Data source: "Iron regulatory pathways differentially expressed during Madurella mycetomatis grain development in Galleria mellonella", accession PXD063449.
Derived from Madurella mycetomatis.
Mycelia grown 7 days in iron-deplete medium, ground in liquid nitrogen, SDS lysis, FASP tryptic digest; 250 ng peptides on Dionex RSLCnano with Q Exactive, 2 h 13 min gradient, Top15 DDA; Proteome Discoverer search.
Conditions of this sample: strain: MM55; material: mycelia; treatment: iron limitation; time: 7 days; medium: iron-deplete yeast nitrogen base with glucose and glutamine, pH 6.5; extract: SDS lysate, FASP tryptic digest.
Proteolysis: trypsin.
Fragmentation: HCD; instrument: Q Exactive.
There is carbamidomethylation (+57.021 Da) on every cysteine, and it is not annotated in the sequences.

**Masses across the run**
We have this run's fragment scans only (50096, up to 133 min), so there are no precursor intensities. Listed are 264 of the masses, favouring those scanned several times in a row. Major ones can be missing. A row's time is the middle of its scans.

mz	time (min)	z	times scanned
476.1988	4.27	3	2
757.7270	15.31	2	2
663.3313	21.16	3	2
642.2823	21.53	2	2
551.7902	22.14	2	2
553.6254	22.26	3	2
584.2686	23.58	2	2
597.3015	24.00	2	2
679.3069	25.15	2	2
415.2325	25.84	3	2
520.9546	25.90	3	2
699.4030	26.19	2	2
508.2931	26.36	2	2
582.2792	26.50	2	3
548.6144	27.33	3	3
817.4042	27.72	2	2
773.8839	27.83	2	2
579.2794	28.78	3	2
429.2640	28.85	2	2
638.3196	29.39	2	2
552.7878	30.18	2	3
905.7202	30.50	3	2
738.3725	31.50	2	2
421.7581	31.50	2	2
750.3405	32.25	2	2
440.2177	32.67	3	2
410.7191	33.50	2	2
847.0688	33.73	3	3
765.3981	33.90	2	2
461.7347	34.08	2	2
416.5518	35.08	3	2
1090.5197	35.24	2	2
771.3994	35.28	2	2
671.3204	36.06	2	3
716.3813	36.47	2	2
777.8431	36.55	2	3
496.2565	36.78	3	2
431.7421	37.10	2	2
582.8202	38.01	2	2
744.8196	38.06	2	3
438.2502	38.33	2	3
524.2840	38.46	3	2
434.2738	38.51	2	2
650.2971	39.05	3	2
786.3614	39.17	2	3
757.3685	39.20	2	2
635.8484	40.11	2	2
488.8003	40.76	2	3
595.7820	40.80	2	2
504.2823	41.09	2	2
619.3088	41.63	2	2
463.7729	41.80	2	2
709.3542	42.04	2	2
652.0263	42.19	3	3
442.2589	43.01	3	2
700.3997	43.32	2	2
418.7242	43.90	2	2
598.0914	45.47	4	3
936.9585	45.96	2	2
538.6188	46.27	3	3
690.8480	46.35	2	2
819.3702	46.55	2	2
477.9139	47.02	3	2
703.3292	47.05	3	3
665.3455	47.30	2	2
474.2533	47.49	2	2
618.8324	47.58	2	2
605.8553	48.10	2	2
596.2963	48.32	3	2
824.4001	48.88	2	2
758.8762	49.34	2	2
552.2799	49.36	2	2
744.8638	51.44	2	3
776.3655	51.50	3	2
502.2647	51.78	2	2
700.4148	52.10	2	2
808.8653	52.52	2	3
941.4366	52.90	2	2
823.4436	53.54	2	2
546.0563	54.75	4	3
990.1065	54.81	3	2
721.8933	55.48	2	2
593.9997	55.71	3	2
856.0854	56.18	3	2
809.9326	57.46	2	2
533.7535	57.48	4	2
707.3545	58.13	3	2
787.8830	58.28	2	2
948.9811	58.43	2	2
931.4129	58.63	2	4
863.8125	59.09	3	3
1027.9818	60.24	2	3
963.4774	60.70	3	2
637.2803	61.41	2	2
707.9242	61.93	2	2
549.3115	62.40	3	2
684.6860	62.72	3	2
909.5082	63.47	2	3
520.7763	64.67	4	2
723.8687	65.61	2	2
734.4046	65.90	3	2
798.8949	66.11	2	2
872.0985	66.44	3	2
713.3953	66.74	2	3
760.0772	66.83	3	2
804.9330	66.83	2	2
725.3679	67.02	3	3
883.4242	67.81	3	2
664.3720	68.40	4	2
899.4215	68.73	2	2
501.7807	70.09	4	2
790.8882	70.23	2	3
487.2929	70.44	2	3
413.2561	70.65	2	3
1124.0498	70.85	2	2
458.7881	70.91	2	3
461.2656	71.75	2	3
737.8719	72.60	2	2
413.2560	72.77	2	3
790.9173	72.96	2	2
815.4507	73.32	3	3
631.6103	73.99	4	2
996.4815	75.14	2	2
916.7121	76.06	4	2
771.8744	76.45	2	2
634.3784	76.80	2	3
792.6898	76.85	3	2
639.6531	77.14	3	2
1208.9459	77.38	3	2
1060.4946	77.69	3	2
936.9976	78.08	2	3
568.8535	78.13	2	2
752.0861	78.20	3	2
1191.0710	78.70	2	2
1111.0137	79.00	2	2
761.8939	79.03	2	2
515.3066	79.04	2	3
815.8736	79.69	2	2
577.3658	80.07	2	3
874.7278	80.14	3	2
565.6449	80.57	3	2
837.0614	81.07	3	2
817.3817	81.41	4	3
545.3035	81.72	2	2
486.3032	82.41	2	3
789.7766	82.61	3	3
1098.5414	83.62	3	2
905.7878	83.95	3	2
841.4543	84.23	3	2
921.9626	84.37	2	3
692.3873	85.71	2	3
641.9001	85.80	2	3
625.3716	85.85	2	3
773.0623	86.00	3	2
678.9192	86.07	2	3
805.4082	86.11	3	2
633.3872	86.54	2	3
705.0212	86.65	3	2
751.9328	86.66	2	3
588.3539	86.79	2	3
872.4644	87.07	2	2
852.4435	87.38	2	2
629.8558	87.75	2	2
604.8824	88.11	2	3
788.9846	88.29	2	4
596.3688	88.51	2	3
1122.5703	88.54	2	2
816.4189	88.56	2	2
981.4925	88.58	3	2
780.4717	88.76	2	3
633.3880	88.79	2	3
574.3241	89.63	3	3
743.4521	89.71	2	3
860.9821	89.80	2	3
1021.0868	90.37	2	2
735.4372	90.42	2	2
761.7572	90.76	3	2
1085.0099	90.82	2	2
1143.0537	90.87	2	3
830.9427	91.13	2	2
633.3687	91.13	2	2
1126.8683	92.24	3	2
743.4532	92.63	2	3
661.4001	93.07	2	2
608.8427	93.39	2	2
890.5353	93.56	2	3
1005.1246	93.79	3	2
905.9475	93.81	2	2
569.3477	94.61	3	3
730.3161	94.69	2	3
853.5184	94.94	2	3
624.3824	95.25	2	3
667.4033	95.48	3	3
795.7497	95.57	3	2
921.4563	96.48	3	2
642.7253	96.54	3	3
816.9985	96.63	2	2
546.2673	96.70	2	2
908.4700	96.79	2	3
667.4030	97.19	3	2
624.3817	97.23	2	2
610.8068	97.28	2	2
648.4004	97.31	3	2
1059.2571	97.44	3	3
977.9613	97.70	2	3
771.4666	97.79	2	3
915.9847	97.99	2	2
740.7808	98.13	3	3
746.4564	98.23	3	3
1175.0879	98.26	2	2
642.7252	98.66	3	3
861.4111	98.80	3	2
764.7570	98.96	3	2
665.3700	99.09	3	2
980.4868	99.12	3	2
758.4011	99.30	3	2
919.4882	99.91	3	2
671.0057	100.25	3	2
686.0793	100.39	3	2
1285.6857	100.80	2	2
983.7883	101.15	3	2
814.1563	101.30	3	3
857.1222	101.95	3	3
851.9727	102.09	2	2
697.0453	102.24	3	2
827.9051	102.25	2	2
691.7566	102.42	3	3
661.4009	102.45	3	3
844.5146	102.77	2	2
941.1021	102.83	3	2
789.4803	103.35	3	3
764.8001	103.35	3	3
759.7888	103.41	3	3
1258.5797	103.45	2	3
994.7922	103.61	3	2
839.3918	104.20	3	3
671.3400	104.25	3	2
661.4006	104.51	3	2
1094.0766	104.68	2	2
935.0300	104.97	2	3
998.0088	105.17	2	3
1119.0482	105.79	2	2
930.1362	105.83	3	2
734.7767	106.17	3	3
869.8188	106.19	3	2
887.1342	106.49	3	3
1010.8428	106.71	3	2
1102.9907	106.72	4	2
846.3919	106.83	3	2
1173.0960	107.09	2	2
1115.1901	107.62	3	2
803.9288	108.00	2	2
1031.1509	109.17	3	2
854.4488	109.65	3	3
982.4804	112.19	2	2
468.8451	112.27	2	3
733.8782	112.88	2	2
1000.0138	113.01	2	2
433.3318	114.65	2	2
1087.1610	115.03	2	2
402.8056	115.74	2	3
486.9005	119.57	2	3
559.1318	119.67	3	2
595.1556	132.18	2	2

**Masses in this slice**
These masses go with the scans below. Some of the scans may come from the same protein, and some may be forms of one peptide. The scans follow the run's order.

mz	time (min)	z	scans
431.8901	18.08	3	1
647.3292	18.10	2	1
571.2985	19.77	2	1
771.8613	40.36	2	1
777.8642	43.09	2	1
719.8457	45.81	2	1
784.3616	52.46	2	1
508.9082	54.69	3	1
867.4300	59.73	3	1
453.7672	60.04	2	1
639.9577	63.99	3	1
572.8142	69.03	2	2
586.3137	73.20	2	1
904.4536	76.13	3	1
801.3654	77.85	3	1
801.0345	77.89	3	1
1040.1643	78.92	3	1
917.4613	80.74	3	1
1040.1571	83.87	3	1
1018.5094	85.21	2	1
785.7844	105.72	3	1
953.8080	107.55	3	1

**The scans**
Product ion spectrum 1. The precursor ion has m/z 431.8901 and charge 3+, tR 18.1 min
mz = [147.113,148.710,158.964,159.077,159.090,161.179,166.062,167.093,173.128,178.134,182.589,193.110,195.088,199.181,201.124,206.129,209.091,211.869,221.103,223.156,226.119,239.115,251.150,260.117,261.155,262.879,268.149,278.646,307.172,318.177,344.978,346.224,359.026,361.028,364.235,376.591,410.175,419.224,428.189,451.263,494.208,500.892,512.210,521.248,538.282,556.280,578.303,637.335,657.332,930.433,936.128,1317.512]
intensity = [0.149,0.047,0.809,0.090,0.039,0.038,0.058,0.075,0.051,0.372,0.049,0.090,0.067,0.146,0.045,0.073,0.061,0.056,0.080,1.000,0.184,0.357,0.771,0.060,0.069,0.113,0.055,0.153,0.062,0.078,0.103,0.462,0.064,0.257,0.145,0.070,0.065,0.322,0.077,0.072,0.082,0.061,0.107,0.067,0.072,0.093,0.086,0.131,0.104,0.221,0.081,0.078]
Assigned peaks: y1 (147.113); y2 (261.155); y3 (318.177); y4 (419.224); y5 (556.280); y5++ (278.646); y6 (657.332); y9 (930.433); b2 (251.150); b3 (364.235); b4 (451.263); b6 (637.335); b3-H2O (346.224); a2 (223.156); int SA (159.077); int IS-CO (173.128); int IS (201.124); int TH-H2O (221.103); int TH (239.115); int HTGN (410.175)
First choice: HLISADTHTGNK
Estimated confidence: 99%

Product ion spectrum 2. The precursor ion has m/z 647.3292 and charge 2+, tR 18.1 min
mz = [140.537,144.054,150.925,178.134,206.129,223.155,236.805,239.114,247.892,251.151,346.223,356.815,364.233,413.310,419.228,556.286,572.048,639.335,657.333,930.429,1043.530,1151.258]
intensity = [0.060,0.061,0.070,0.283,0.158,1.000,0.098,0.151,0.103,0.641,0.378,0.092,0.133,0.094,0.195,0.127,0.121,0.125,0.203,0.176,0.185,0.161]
The same neutral mass as scan 1, in a different charge state and at about the same time. Shared peaks include scan 1's b2, b3, y4, y5, y6 and y9.
Assigned peaks: y4 (419.228); y5 (556.286); y6 (657.333); y9 (930.429); b2 (251.151); b3 (364.233); b3-H2O (346.223); a2 (223.155); int TH (239.114)
First choice: HLISADTHTGNK
Estimated confidence: 90%

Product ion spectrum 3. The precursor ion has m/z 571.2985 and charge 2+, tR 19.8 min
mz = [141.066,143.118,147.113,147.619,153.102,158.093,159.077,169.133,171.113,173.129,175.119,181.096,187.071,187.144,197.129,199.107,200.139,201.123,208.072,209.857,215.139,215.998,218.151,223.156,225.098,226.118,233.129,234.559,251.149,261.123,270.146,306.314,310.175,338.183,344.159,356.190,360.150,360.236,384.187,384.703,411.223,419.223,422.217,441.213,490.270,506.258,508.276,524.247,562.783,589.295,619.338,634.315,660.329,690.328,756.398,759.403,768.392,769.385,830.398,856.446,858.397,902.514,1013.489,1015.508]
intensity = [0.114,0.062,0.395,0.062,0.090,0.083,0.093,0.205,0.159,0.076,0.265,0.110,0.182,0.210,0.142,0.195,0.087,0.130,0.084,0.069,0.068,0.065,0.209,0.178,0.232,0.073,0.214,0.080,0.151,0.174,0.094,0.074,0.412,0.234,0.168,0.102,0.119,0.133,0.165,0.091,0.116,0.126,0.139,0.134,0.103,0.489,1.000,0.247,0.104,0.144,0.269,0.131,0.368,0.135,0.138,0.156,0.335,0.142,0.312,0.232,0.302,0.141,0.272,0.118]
Assigned peaks: y1 (147.113); y2 (310.175); y3 (411.223); y4 (508.276); y6 (768.392); y6++ (384.703); y9 (1013.489); b6 (634.315); y4-H2O (490.270); b2-NH3 (199.107); b3-NH3 (270.146); b4-H2O (356.190); precursor-NH3++ (562.783)
First choice: KSASPYPTYK
Estimated confidence: 99%

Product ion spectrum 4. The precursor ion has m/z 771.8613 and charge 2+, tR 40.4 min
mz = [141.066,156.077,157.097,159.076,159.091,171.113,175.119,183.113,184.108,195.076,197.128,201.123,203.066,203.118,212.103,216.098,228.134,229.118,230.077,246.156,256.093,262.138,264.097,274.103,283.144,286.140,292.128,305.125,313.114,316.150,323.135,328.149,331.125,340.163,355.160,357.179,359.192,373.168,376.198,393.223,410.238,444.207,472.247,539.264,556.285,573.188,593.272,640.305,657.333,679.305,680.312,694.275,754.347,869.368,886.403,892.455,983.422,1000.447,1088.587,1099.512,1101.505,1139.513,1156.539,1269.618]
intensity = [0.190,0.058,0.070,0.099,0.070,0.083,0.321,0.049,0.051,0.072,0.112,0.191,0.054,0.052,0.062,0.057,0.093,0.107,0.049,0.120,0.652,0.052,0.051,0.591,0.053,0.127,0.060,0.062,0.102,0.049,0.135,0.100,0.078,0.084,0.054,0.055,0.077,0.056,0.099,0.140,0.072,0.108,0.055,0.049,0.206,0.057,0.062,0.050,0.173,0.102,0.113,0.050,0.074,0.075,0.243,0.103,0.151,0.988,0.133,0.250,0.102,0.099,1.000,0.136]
Assigned peaks: y1 (175.119); y2 (246.156); y3 (393.223); y4 (556.285); y8 (1000.447); y9 (1099.512); y10 (1156.539); y11 (1269.618); b2 (159.076); b3 (274.103); b5 (444.207); y3-NH3 (376.198); y4-NH3 (539.264); y8-NH3 (983.422); y10-NH3 (1139.513); b2-H2O (141.066); b3-H2O (256.093); b9-NH3 (869.368); int GV (157.097); int LG (171.113); int DL-CO (201.123); int SD (203.066); int NT (216.098); int DL (229.118); int ND (230.077); int DLG (286.140); int DNT-H2O (313.114); int SDL (316.150); int DNT (331.125); int SDLG (373.168)
First choice: ASDLGVNDNTYFAR
Estimated confidence: 99%

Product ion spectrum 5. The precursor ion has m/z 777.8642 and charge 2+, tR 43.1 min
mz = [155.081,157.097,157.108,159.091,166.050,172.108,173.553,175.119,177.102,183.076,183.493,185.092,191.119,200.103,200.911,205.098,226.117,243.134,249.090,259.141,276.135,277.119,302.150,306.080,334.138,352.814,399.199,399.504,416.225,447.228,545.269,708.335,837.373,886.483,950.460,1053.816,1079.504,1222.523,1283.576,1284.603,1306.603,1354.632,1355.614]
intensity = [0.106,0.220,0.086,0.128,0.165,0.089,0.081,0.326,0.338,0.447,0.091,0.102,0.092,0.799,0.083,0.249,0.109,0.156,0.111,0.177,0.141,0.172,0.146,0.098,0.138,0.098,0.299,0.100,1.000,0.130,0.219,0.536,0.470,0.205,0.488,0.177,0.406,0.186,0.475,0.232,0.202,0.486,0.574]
Assigned peaks: y1 (175.119); y4 (416.225); y5 (545.269); y6 (708.335); y7 (837.373); y8 (950.460); y9 (1079.504); y12 (1354.632); b2 (200.103); y1-H2O (157.108); y3-NH3 (302.150); y4-NH3 (399.199); b2-NH3 (183.076); a2 (172.108); int PS-CO (157.097); int GF-CO (177.102); int PS (185.092); int GF (205.098); int EL (243.134); int AGF (276.135); int FE (277.119); int GFE (334.138); int GFEL (447.228)
First choice: AQAGFELEYEPSGR picked at isotope +1
Estimated confidence: 99%

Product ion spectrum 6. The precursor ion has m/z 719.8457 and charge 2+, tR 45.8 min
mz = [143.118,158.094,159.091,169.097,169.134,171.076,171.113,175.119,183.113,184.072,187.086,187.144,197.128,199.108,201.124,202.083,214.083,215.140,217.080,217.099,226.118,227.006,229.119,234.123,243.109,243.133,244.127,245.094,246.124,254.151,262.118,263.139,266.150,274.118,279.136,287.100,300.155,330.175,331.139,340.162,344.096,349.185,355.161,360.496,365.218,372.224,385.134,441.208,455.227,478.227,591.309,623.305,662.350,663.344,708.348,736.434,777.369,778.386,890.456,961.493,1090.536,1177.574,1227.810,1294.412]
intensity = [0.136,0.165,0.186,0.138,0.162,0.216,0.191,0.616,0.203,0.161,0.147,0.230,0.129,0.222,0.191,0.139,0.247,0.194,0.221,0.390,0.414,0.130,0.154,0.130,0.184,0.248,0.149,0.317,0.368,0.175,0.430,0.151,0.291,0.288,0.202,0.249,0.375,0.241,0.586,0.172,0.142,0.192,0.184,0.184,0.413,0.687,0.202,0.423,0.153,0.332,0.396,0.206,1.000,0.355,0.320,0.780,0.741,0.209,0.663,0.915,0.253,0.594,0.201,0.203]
Assigned peaks: y1 (175.119); y3 (349.185); y4 (478.227); y5 (591.309); y6 (662.350); y7 (777.369); y8 (890.456); y9 (961.493); y10 (1090.536); y11 (1177.574); b2 (262.118); y1-NH3 (158.094); b2-NH3 (245.094); b3-H2O (331.139); a2 (234.123); int ALD (300.155)
First choice: FNSEALDAIESSR
Estimated confidence: 99%

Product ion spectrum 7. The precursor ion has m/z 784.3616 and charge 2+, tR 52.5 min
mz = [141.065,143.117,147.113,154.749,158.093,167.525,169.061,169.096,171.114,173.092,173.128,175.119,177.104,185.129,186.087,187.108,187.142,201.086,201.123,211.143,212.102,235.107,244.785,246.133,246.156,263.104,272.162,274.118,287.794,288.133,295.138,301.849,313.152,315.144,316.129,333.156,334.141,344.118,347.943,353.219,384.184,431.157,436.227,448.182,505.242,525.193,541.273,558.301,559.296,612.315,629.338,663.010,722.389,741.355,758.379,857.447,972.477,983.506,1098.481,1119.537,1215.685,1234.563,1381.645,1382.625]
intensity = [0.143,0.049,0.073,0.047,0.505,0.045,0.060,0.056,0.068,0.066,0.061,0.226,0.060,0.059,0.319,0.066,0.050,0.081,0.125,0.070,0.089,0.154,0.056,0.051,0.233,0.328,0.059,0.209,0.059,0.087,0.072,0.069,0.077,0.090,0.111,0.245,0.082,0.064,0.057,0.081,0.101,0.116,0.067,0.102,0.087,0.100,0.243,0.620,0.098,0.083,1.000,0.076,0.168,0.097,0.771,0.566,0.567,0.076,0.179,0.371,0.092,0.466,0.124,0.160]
Assigned peaks: y1 (175.119); y2 (246.156); y5 (558.301); y6 (629.338); y7 (758.379); y8 (857.447); y9 (972.477); y10 (1119.537); y11 (1234.563); y12 (1381.645); b2 (186.087); b3 (333.156); b4 (448.182); y5-NH3 (541.273); y6-NH3 (612.315); y7-NH3 (741.355); b2-NH3 (169.061); b3-H2O (315.144); b3-NH3 (316.129); b4-NH3 (431.157); a2 (158.093); int AP (169.096); int TA (173.092); int EA (201.086); int PN (212.102); int FD-CO (235.107); int FD (263.104); int PNT-H2O (295.138); int PNT (313.152); int AFD (334.141); int APNT (384.184)
First choice: NAFDFDVEAPNTAR picked at isotope +1
Estimated confidence: 99%

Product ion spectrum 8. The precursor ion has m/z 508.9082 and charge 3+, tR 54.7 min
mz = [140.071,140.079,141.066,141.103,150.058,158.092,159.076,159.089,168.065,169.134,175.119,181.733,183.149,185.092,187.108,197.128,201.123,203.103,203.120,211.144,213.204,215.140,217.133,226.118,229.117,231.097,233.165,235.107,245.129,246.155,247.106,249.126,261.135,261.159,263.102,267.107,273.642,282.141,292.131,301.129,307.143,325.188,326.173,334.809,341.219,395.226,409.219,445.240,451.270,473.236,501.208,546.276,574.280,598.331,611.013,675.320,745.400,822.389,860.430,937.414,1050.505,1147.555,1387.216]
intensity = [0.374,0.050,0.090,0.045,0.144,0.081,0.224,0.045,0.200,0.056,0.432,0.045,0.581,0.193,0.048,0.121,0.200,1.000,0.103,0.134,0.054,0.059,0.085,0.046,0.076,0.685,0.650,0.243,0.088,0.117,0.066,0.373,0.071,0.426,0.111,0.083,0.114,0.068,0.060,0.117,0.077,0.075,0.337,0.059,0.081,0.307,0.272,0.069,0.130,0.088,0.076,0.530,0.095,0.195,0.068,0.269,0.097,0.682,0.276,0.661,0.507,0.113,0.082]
Assigned peaks: y1 (175.119); y2 (246.155); y3 (409.219); y4 (546.276); y4++ (273.642); y5 (675.320); y6 (822.389); y7 (937.414); y8 (1050.505); y9 (1147.555); y9++ (574.280); b2 (231.097); y1-NH3 (158.092); a2 (203.103); int PL-CO (183.149); int LD-CO (201.123); int PL (211.144); int FP-CO (217.133); int LD (229.117); int YA (235.107); int FP (245.129); int DF (263.102); int EH (267.107); int HY (301.129); int PLD (326.173); int FPLD (473.236); int EHYA (501.208)
First choice: TEFPLDFEHYAR
Estimated confidence: 99%

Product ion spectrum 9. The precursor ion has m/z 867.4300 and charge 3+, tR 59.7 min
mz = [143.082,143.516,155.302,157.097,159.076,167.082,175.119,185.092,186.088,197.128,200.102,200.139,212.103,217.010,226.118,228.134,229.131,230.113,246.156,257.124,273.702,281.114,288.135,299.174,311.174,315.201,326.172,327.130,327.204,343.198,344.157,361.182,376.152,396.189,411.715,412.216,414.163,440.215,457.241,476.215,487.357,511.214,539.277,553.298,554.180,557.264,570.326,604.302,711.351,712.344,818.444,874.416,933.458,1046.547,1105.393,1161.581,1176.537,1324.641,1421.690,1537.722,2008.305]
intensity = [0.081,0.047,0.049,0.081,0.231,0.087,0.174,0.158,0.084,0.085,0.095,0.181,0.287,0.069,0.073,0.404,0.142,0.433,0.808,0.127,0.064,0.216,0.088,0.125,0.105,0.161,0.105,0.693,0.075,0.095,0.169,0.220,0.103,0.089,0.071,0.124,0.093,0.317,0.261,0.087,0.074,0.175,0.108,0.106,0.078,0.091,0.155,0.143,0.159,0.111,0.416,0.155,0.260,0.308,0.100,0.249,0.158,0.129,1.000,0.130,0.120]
Assigned peaks: y1 (175.119); y2 (246.156); y3 (361.182); y4 (476.215); y5 (604.302); y7 (818.444); y8 (933.458); y9 (1046.547); y10 (1161.581); y11 (1324.641); y12 (1421.690); y12++ (711.351); y15++ (874.416); b2 (159.076); b3 (230.113); b4 (343.198); b5 (457.241); b6 (570.326); y2-NH3 (229.131); y3-NH3 (344.157); b3-H2O (212.103); b5-NH3 (440.215); b6-NH3 (553.298); b15-NH3 (1537.722); a4 (315.201); int PS-CO (157.097); int PS-H2O (167.082); int PS (185.092); int VP (197.128); int IN-CO (200.139); int IN (228.134); int AIN (299.174); int PND (327.130); int NIV (327.204); int DPY (376.152); int PSPN (396.189); int SPND (414.163); int PSPND (511.214)
First choice: TGAINIVPSPNDPYDLDTIKDDAR
Estimated confidence: 99%

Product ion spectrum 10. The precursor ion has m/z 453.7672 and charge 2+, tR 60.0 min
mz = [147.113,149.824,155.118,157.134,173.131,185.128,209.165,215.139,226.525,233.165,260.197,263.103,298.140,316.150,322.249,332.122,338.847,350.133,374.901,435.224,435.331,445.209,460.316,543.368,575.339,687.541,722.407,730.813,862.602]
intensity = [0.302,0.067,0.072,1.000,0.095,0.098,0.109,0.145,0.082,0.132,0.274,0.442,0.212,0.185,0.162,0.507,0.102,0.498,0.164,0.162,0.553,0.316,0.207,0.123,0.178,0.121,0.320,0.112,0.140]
Assigned peaks: y1 (147.113); y2 (260.197); y4 (460.316); y5 (575.339); y6 (722.407); b2 (185.128); a2 (157.134); int DSL-H2O (298.140); int DSL (316.150); int FDS-H2O (332.122); int FDS (350.133)
First choice: ALFDSLIK
Estimated confidence: 90%

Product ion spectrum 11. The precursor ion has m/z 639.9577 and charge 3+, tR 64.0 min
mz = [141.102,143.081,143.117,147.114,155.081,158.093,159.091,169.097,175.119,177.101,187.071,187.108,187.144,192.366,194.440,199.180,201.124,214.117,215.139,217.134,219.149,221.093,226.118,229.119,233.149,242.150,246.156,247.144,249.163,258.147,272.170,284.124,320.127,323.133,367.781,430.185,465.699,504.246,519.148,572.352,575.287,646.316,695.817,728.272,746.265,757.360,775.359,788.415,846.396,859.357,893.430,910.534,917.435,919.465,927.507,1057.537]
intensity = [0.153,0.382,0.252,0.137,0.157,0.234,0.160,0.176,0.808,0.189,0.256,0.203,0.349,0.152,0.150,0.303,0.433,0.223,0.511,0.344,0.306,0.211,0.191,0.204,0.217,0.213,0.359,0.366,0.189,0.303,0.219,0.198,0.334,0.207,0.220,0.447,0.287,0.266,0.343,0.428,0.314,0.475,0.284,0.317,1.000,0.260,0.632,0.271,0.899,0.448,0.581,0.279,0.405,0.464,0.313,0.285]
Assigned peaks: y1 (175.119); y2 (246.156); y4 (504.246); y5 (575.287); y6 (646.316); y7 (775.359); y8 (846.396); y9 (917.435); b4 (519.148); b8 (859.357); y1-NH3 (158.093); y7-H2O (757.360); b7-H2O (728.272); int AAA (214.117); int GLA (242.150)
First choice: CQDDLGGLAAAAEAAEEAR
Estimated confidence: 99%

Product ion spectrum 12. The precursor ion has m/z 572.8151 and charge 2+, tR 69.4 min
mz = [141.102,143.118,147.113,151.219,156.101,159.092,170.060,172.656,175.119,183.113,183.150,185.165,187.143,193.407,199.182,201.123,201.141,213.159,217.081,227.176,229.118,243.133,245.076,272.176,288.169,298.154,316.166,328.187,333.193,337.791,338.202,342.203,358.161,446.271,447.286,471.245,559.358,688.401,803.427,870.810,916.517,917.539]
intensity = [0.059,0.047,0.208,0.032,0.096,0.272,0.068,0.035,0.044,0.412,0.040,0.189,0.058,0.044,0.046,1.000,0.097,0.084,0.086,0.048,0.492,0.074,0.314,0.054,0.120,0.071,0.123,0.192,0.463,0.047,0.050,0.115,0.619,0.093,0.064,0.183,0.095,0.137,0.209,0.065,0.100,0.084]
Assigned peaks: y1 (147.113); y2 (333.193); y3 (446.271); y4 (559.358); y5 (688.401); y6 (803.427); y7 (916.517); b2 (229.118); b3 (342.203); y2-NH3 (316.166); a2 (201.123); int VL-CO (185.165); int LL-CO (199.182); int VL (213.159); int DE-CO (217.081); int LL (227.176); int EL (243.133); int DE (245.076); int VLD (328.187); int LDE (358.161); int LDEL (471.245); W immonium (159.092)
First choice: EVLDELLWK
Estimated confidence: 99%

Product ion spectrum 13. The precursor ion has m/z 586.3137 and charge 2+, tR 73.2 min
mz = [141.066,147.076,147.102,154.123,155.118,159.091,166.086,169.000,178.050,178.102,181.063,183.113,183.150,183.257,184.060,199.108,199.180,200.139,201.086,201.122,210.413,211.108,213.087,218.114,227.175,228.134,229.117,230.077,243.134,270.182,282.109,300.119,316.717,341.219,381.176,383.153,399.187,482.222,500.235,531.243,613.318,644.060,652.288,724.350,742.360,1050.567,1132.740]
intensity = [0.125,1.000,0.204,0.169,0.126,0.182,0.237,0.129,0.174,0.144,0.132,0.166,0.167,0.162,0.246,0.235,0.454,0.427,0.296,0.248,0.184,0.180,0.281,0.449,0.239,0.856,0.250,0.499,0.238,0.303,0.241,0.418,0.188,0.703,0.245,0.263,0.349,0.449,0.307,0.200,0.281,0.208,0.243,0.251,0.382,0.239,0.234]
Assigned peaks: y1 (147.076); y2 (218.114); b2 (199.108); b5 (500.235); b6 (613.318); b7 (742.360); y2-NH3 (201.086); b4-H2O (383.153); b5-H2O (482.222); b7-H2O (724.350); int PDS-H2O (282.109); int PDS (300.119); int PDSV (399.187)
First choice: TPDSVLEVIAQ
Estimated confidence: 99%

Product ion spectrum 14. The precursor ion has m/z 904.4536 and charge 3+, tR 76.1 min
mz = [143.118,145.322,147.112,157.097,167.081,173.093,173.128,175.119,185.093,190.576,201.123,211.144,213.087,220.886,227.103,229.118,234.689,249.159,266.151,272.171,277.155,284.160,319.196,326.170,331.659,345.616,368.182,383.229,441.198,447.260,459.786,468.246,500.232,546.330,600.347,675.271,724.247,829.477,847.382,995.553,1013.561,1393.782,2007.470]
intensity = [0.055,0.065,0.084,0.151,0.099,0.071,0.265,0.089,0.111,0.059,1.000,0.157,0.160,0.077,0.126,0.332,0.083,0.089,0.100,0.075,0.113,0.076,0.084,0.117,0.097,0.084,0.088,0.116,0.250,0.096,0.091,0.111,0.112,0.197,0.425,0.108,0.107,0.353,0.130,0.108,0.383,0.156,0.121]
Assigned peaks: y1 (147.112); y3 (319.196); y4 (447.260); y5 (546.330); y8 (829.477); y10 (1013.561); b2 (229.118); y10-H2O (995.553); a2 (201.123); int PSV-H2O (266.151); int PSV (284.160); int PDI (326.170); int PSVV (383.229); int PDID (441.198); int PSPSV (468.246)
First choice: DIFPDIDYKDYIAEPSPSVVQTAK
Estimated confidence: 90%

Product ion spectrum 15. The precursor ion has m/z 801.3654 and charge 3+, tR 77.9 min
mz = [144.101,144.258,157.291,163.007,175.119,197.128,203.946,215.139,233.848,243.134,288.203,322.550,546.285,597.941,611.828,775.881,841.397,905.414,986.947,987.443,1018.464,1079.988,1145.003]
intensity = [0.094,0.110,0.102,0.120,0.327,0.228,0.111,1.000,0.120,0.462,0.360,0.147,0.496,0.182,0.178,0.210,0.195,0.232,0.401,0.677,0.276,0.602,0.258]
Assigned peaks: y1 (175.119); y2 (288.203); y4 (546.285); y8 (1018.464); y14++ (905.414); y15++ (986.947); y17++ (1079.988); b2 (243.134); a2 (215.139); y15++ M+1 (987.443)
First choice: LEADYEMFLRDVEEDEELR picked at isotope +1
Estimated confidence: 90%

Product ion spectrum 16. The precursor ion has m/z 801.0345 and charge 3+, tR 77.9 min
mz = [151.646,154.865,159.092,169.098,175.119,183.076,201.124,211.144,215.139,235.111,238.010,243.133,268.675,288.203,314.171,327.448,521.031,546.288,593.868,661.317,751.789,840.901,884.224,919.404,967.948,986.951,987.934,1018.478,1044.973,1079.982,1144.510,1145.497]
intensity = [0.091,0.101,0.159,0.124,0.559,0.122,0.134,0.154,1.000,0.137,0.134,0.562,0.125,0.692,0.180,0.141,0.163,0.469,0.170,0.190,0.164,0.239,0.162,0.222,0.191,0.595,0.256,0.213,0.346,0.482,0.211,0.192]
Assigned peaks: y1 (175.119); y2 (288.203); y4 (546.288); y5 (661.317); y7 (919.404); y8 (1018.478); y13++ (840.901); y15++ (986.951); y17++ (1079.982); y18++ (1144.510); b2 (243.133); b3 (314.171); a2 (215.139)
First choice: LEADYEMFLRDVEEDEELR
Estimated confidence: 99%

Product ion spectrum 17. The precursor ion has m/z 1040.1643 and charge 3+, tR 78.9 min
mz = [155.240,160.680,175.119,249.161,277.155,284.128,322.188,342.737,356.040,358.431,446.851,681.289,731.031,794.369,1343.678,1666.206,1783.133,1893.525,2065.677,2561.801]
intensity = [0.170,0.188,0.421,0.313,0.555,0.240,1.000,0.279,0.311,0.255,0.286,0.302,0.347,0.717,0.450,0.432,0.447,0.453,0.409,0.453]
Assigned peaks: y1 (175.119); y2 (322.188); y5 (681.289); y6 (794.369); b2 (277.155); a2 (249.161)
First choice: IYVTENGTSLKGENDMSLEQILEDDFR picked at isotope +2
Estimated confidence: 55%

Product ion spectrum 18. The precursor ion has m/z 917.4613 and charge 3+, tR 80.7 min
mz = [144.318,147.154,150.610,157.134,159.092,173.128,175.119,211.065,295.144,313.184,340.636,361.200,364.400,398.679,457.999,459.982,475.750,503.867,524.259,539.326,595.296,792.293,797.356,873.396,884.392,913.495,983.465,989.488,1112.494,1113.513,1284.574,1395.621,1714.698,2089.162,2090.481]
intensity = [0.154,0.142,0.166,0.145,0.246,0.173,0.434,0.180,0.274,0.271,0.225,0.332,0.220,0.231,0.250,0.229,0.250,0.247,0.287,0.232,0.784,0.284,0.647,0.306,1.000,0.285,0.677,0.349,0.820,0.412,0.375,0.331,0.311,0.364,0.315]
Assigned peaks: y1 (175.119); y2 (361.200); y3 (524.259); y4 (595.296); y6 (797.356); y7 (884.392); y8 (983.465); y9 (1112.494); y11 (1284.574); b9 (913.495); y12-NH3 (1395.621); W immonium (159.092)
First choice: IGTSVNLLDPNTLQTAEVSSDAYWR
Estimated confidence: 90%

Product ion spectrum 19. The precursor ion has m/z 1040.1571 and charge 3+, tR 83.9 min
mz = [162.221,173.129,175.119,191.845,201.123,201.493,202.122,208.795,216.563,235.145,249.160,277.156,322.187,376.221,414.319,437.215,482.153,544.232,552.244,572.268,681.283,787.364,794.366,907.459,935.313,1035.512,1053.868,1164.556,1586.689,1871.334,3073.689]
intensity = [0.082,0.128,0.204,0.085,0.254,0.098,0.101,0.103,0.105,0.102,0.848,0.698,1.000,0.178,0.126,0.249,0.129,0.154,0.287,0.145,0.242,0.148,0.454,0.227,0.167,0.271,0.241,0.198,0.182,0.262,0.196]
Assigned peaks: y1 (175.119); y2 (322.187); y3 (437.215); y4 (552.244); y5 (681.283); y6 (794.366); y7 (907.459); y8 (1035.512); y9 (1164.556); b2 (277.156); b3 (376.221); a2 (249.160); int VT-CO (173.129); int VT (201.123)
First choice: IYVTEN[Deamidated]GTSLKGENDMSLEQILEDDFR picked at isotope +1
Estimated confidence: 70%
Alternative assignments: IYVTENGTSLKGEN[Deamidated]DMSLEQILEDDFR picked at isotope +1 (15%)

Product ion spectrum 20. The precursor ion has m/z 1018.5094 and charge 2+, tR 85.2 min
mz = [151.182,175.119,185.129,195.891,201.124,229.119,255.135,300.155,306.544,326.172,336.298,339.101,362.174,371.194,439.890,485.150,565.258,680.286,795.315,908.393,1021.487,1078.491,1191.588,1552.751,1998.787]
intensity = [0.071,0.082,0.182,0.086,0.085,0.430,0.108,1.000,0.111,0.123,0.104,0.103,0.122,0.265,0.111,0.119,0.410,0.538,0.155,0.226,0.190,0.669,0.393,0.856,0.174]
Assigned peaks: y1 (175.119); y4 (565.258); y5 (680.286); y6 (795.315); y7 (908.393); y8 (1021.487); y10 (1191.588); y13 (1552.751); b2 (229.119); b3 (300.155); a2 (201.124); int AL (185.129); int PTY (362.174); int DALA (371.194)
First choice: LDALAPTYIGILDDCMVR
Estimated confidence: 98%

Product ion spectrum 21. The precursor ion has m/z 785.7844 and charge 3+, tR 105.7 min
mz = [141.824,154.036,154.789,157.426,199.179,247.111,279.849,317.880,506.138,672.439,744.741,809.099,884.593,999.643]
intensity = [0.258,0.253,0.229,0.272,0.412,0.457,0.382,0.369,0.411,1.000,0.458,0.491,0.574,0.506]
Assigned peaks: y6 (672.439); y8 (884.593); a2 (199.179)
First choice: ILSAGLLSDQENLDVITGLLLR picked at isotope +2
Estimated confidence: 60%

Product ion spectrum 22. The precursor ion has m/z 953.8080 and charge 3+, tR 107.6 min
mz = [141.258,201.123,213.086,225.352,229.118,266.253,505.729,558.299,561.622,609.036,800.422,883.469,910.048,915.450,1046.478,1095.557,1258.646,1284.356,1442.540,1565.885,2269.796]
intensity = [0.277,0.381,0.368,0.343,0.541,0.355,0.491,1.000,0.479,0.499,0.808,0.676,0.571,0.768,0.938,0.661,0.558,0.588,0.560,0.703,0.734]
Assigned peaks: y5 (558.299); y7 (800.422); y8 (915.450); y9 (1046.478); y11 (1258.646); b9 (883.469); b11 (1095.557); int VE-CO (201.123); int PD (213.086); int VE (229.118)
First choice: APFQPLAGTPDMVEFIVMDIEPTGQR
Estimated confidence: 90%

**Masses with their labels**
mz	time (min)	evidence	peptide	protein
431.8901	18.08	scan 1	HLISADTHTGNK	60S ribosomal export protein NMD3 (A0A175VNL9)
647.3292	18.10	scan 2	HLISADTHTGNK	60S ribosomal export protein NMD3 (A0A175VNL9)
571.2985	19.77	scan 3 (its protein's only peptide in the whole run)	KSASPYPTYK	Dol-P-Glc:Glc(2)Man(9)GlcNAc(2)-PP-Dol alpha-1,2-glucosyltransferase (A0A175W630) (rests on one peptide)
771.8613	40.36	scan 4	ASDLGVNDNTYFAR	60S ribosomal export protein NMD3 (A0A175VNL9)
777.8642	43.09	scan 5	AQAGFELEYEPSGR picked at isotope +1	Nucleoporin NUP188 (A0A175W5M7)
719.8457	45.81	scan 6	FNSEALDAIESSR	60S ribosomal export protein NMD3 (A0A175VNL9)
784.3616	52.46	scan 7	NAFDFDVEAPNTAR picked at isotope +1	Nucleoporin NUP188 (A0A175W5M7)
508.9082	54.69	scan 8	TEFPLDFEHYAR	beta-glucosidase (A0A175VS61)
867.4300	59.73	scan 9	TGAINIVPSPNDPYDLDTIKDDAR	Nucleoporin NUP188 (A0A175W5M7)
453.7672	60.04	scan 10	ALFDSLIK	beta-glucosidase (A0A175VS61)
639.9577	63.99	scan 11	CQDDLGGLAAAAEAAEEAR	Mitochondrial fusion and transport protein ugo1 (A0A175VZ83)
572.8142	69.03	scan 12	EVLDELLWK	Mitochondrial fusion and transport protein ugo1 (A0A175VZ83)
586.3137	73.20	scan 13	TPDSVLEVIAQ	Mitochondrial fusion and transport protein ugo1 (A0A175VZ83)
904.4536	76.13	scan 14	DIFPDIDYKDYIAEPSPSVVQTAK	Mitochondrial fusion and transport protein ugo1 (A0A175VZ83)
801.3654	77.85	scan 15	LEADYEMFLRDVEEDEELR picked at isotope +1	60S ribosomal export protein NMD3 (A0A175VNL9)
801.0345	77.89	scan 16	LEADYEMFLRDVEEDEELR	60S ribosomal export protein NMD3 (A0A175VNL9)
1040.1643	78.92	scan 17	IYVTENGTSLKGENDMSLEQILEDDFR picked at isotope +2 (uncertain)	beta-glucosidase (A0A175VS61), if the peptide is right
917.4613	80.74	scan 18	IGTSVNLLDPNTLQTAEVSSDAYWR	60S ribosomal export protein NMD3 (A0A175VNL9)
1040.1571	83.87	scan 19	IYVTEN[Deamidated]GTSLKGENDMSLEQILEDDFR picked at isotope +1 (uncertain)	beta-glucosidase (A0A175VS61)
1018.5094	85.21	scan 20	LDALAPTYIGILDDCMVR	Nucleoporin NUP188 (A0A175W5M7)
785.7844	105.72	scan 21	ILSAGLLSDQENLDVITGLLLR picked at isotope +2 (uncertain)	Nucleoporin NUP188 (A0A175W5M7), if the peptide is right
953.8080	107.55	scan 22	APFQPLAGTPDMVEFIVMDIEPTGQR	60S ribosomal export protein NMD3 (A0A175VNL9)

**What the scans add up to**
- Scans 1, 2, 4, 6, 15, 16, 18 and 22: 6 peptides of 60S ribosomal export protein NMD3 (MMYC01_210278, A0A175VNL9). These scans cover residues 239-250, 291-341, 355-368, 391-403 and 452-470 of its 525 residues.
- Scans 5, 7, 9 and 20: 4 peptides of Nucleoporin NUP188 (MMYC01_204302, A0A175W5M7). These scans cover residues 82-105, 233-264 and 439-452 of its 1834 residues. Scan 21 may belong here too.
- Scans 8, 10 and 19: 3 peptides of beta-glucosidase (MMYC01_209814, A0A175VS61). These scans cover residues 138-149, 373-399 and 467-474 of its 476 residues. Scan 17 may belong here too.
- Scans 11, 12, 13 and 14: 4 peptides of Mitochondrial fusion and transport protein ugo1 (MMYC01_206649, A0A175VZ83). These scans cover residues 50-82, 103-121 and 193-203 of its 517 residues.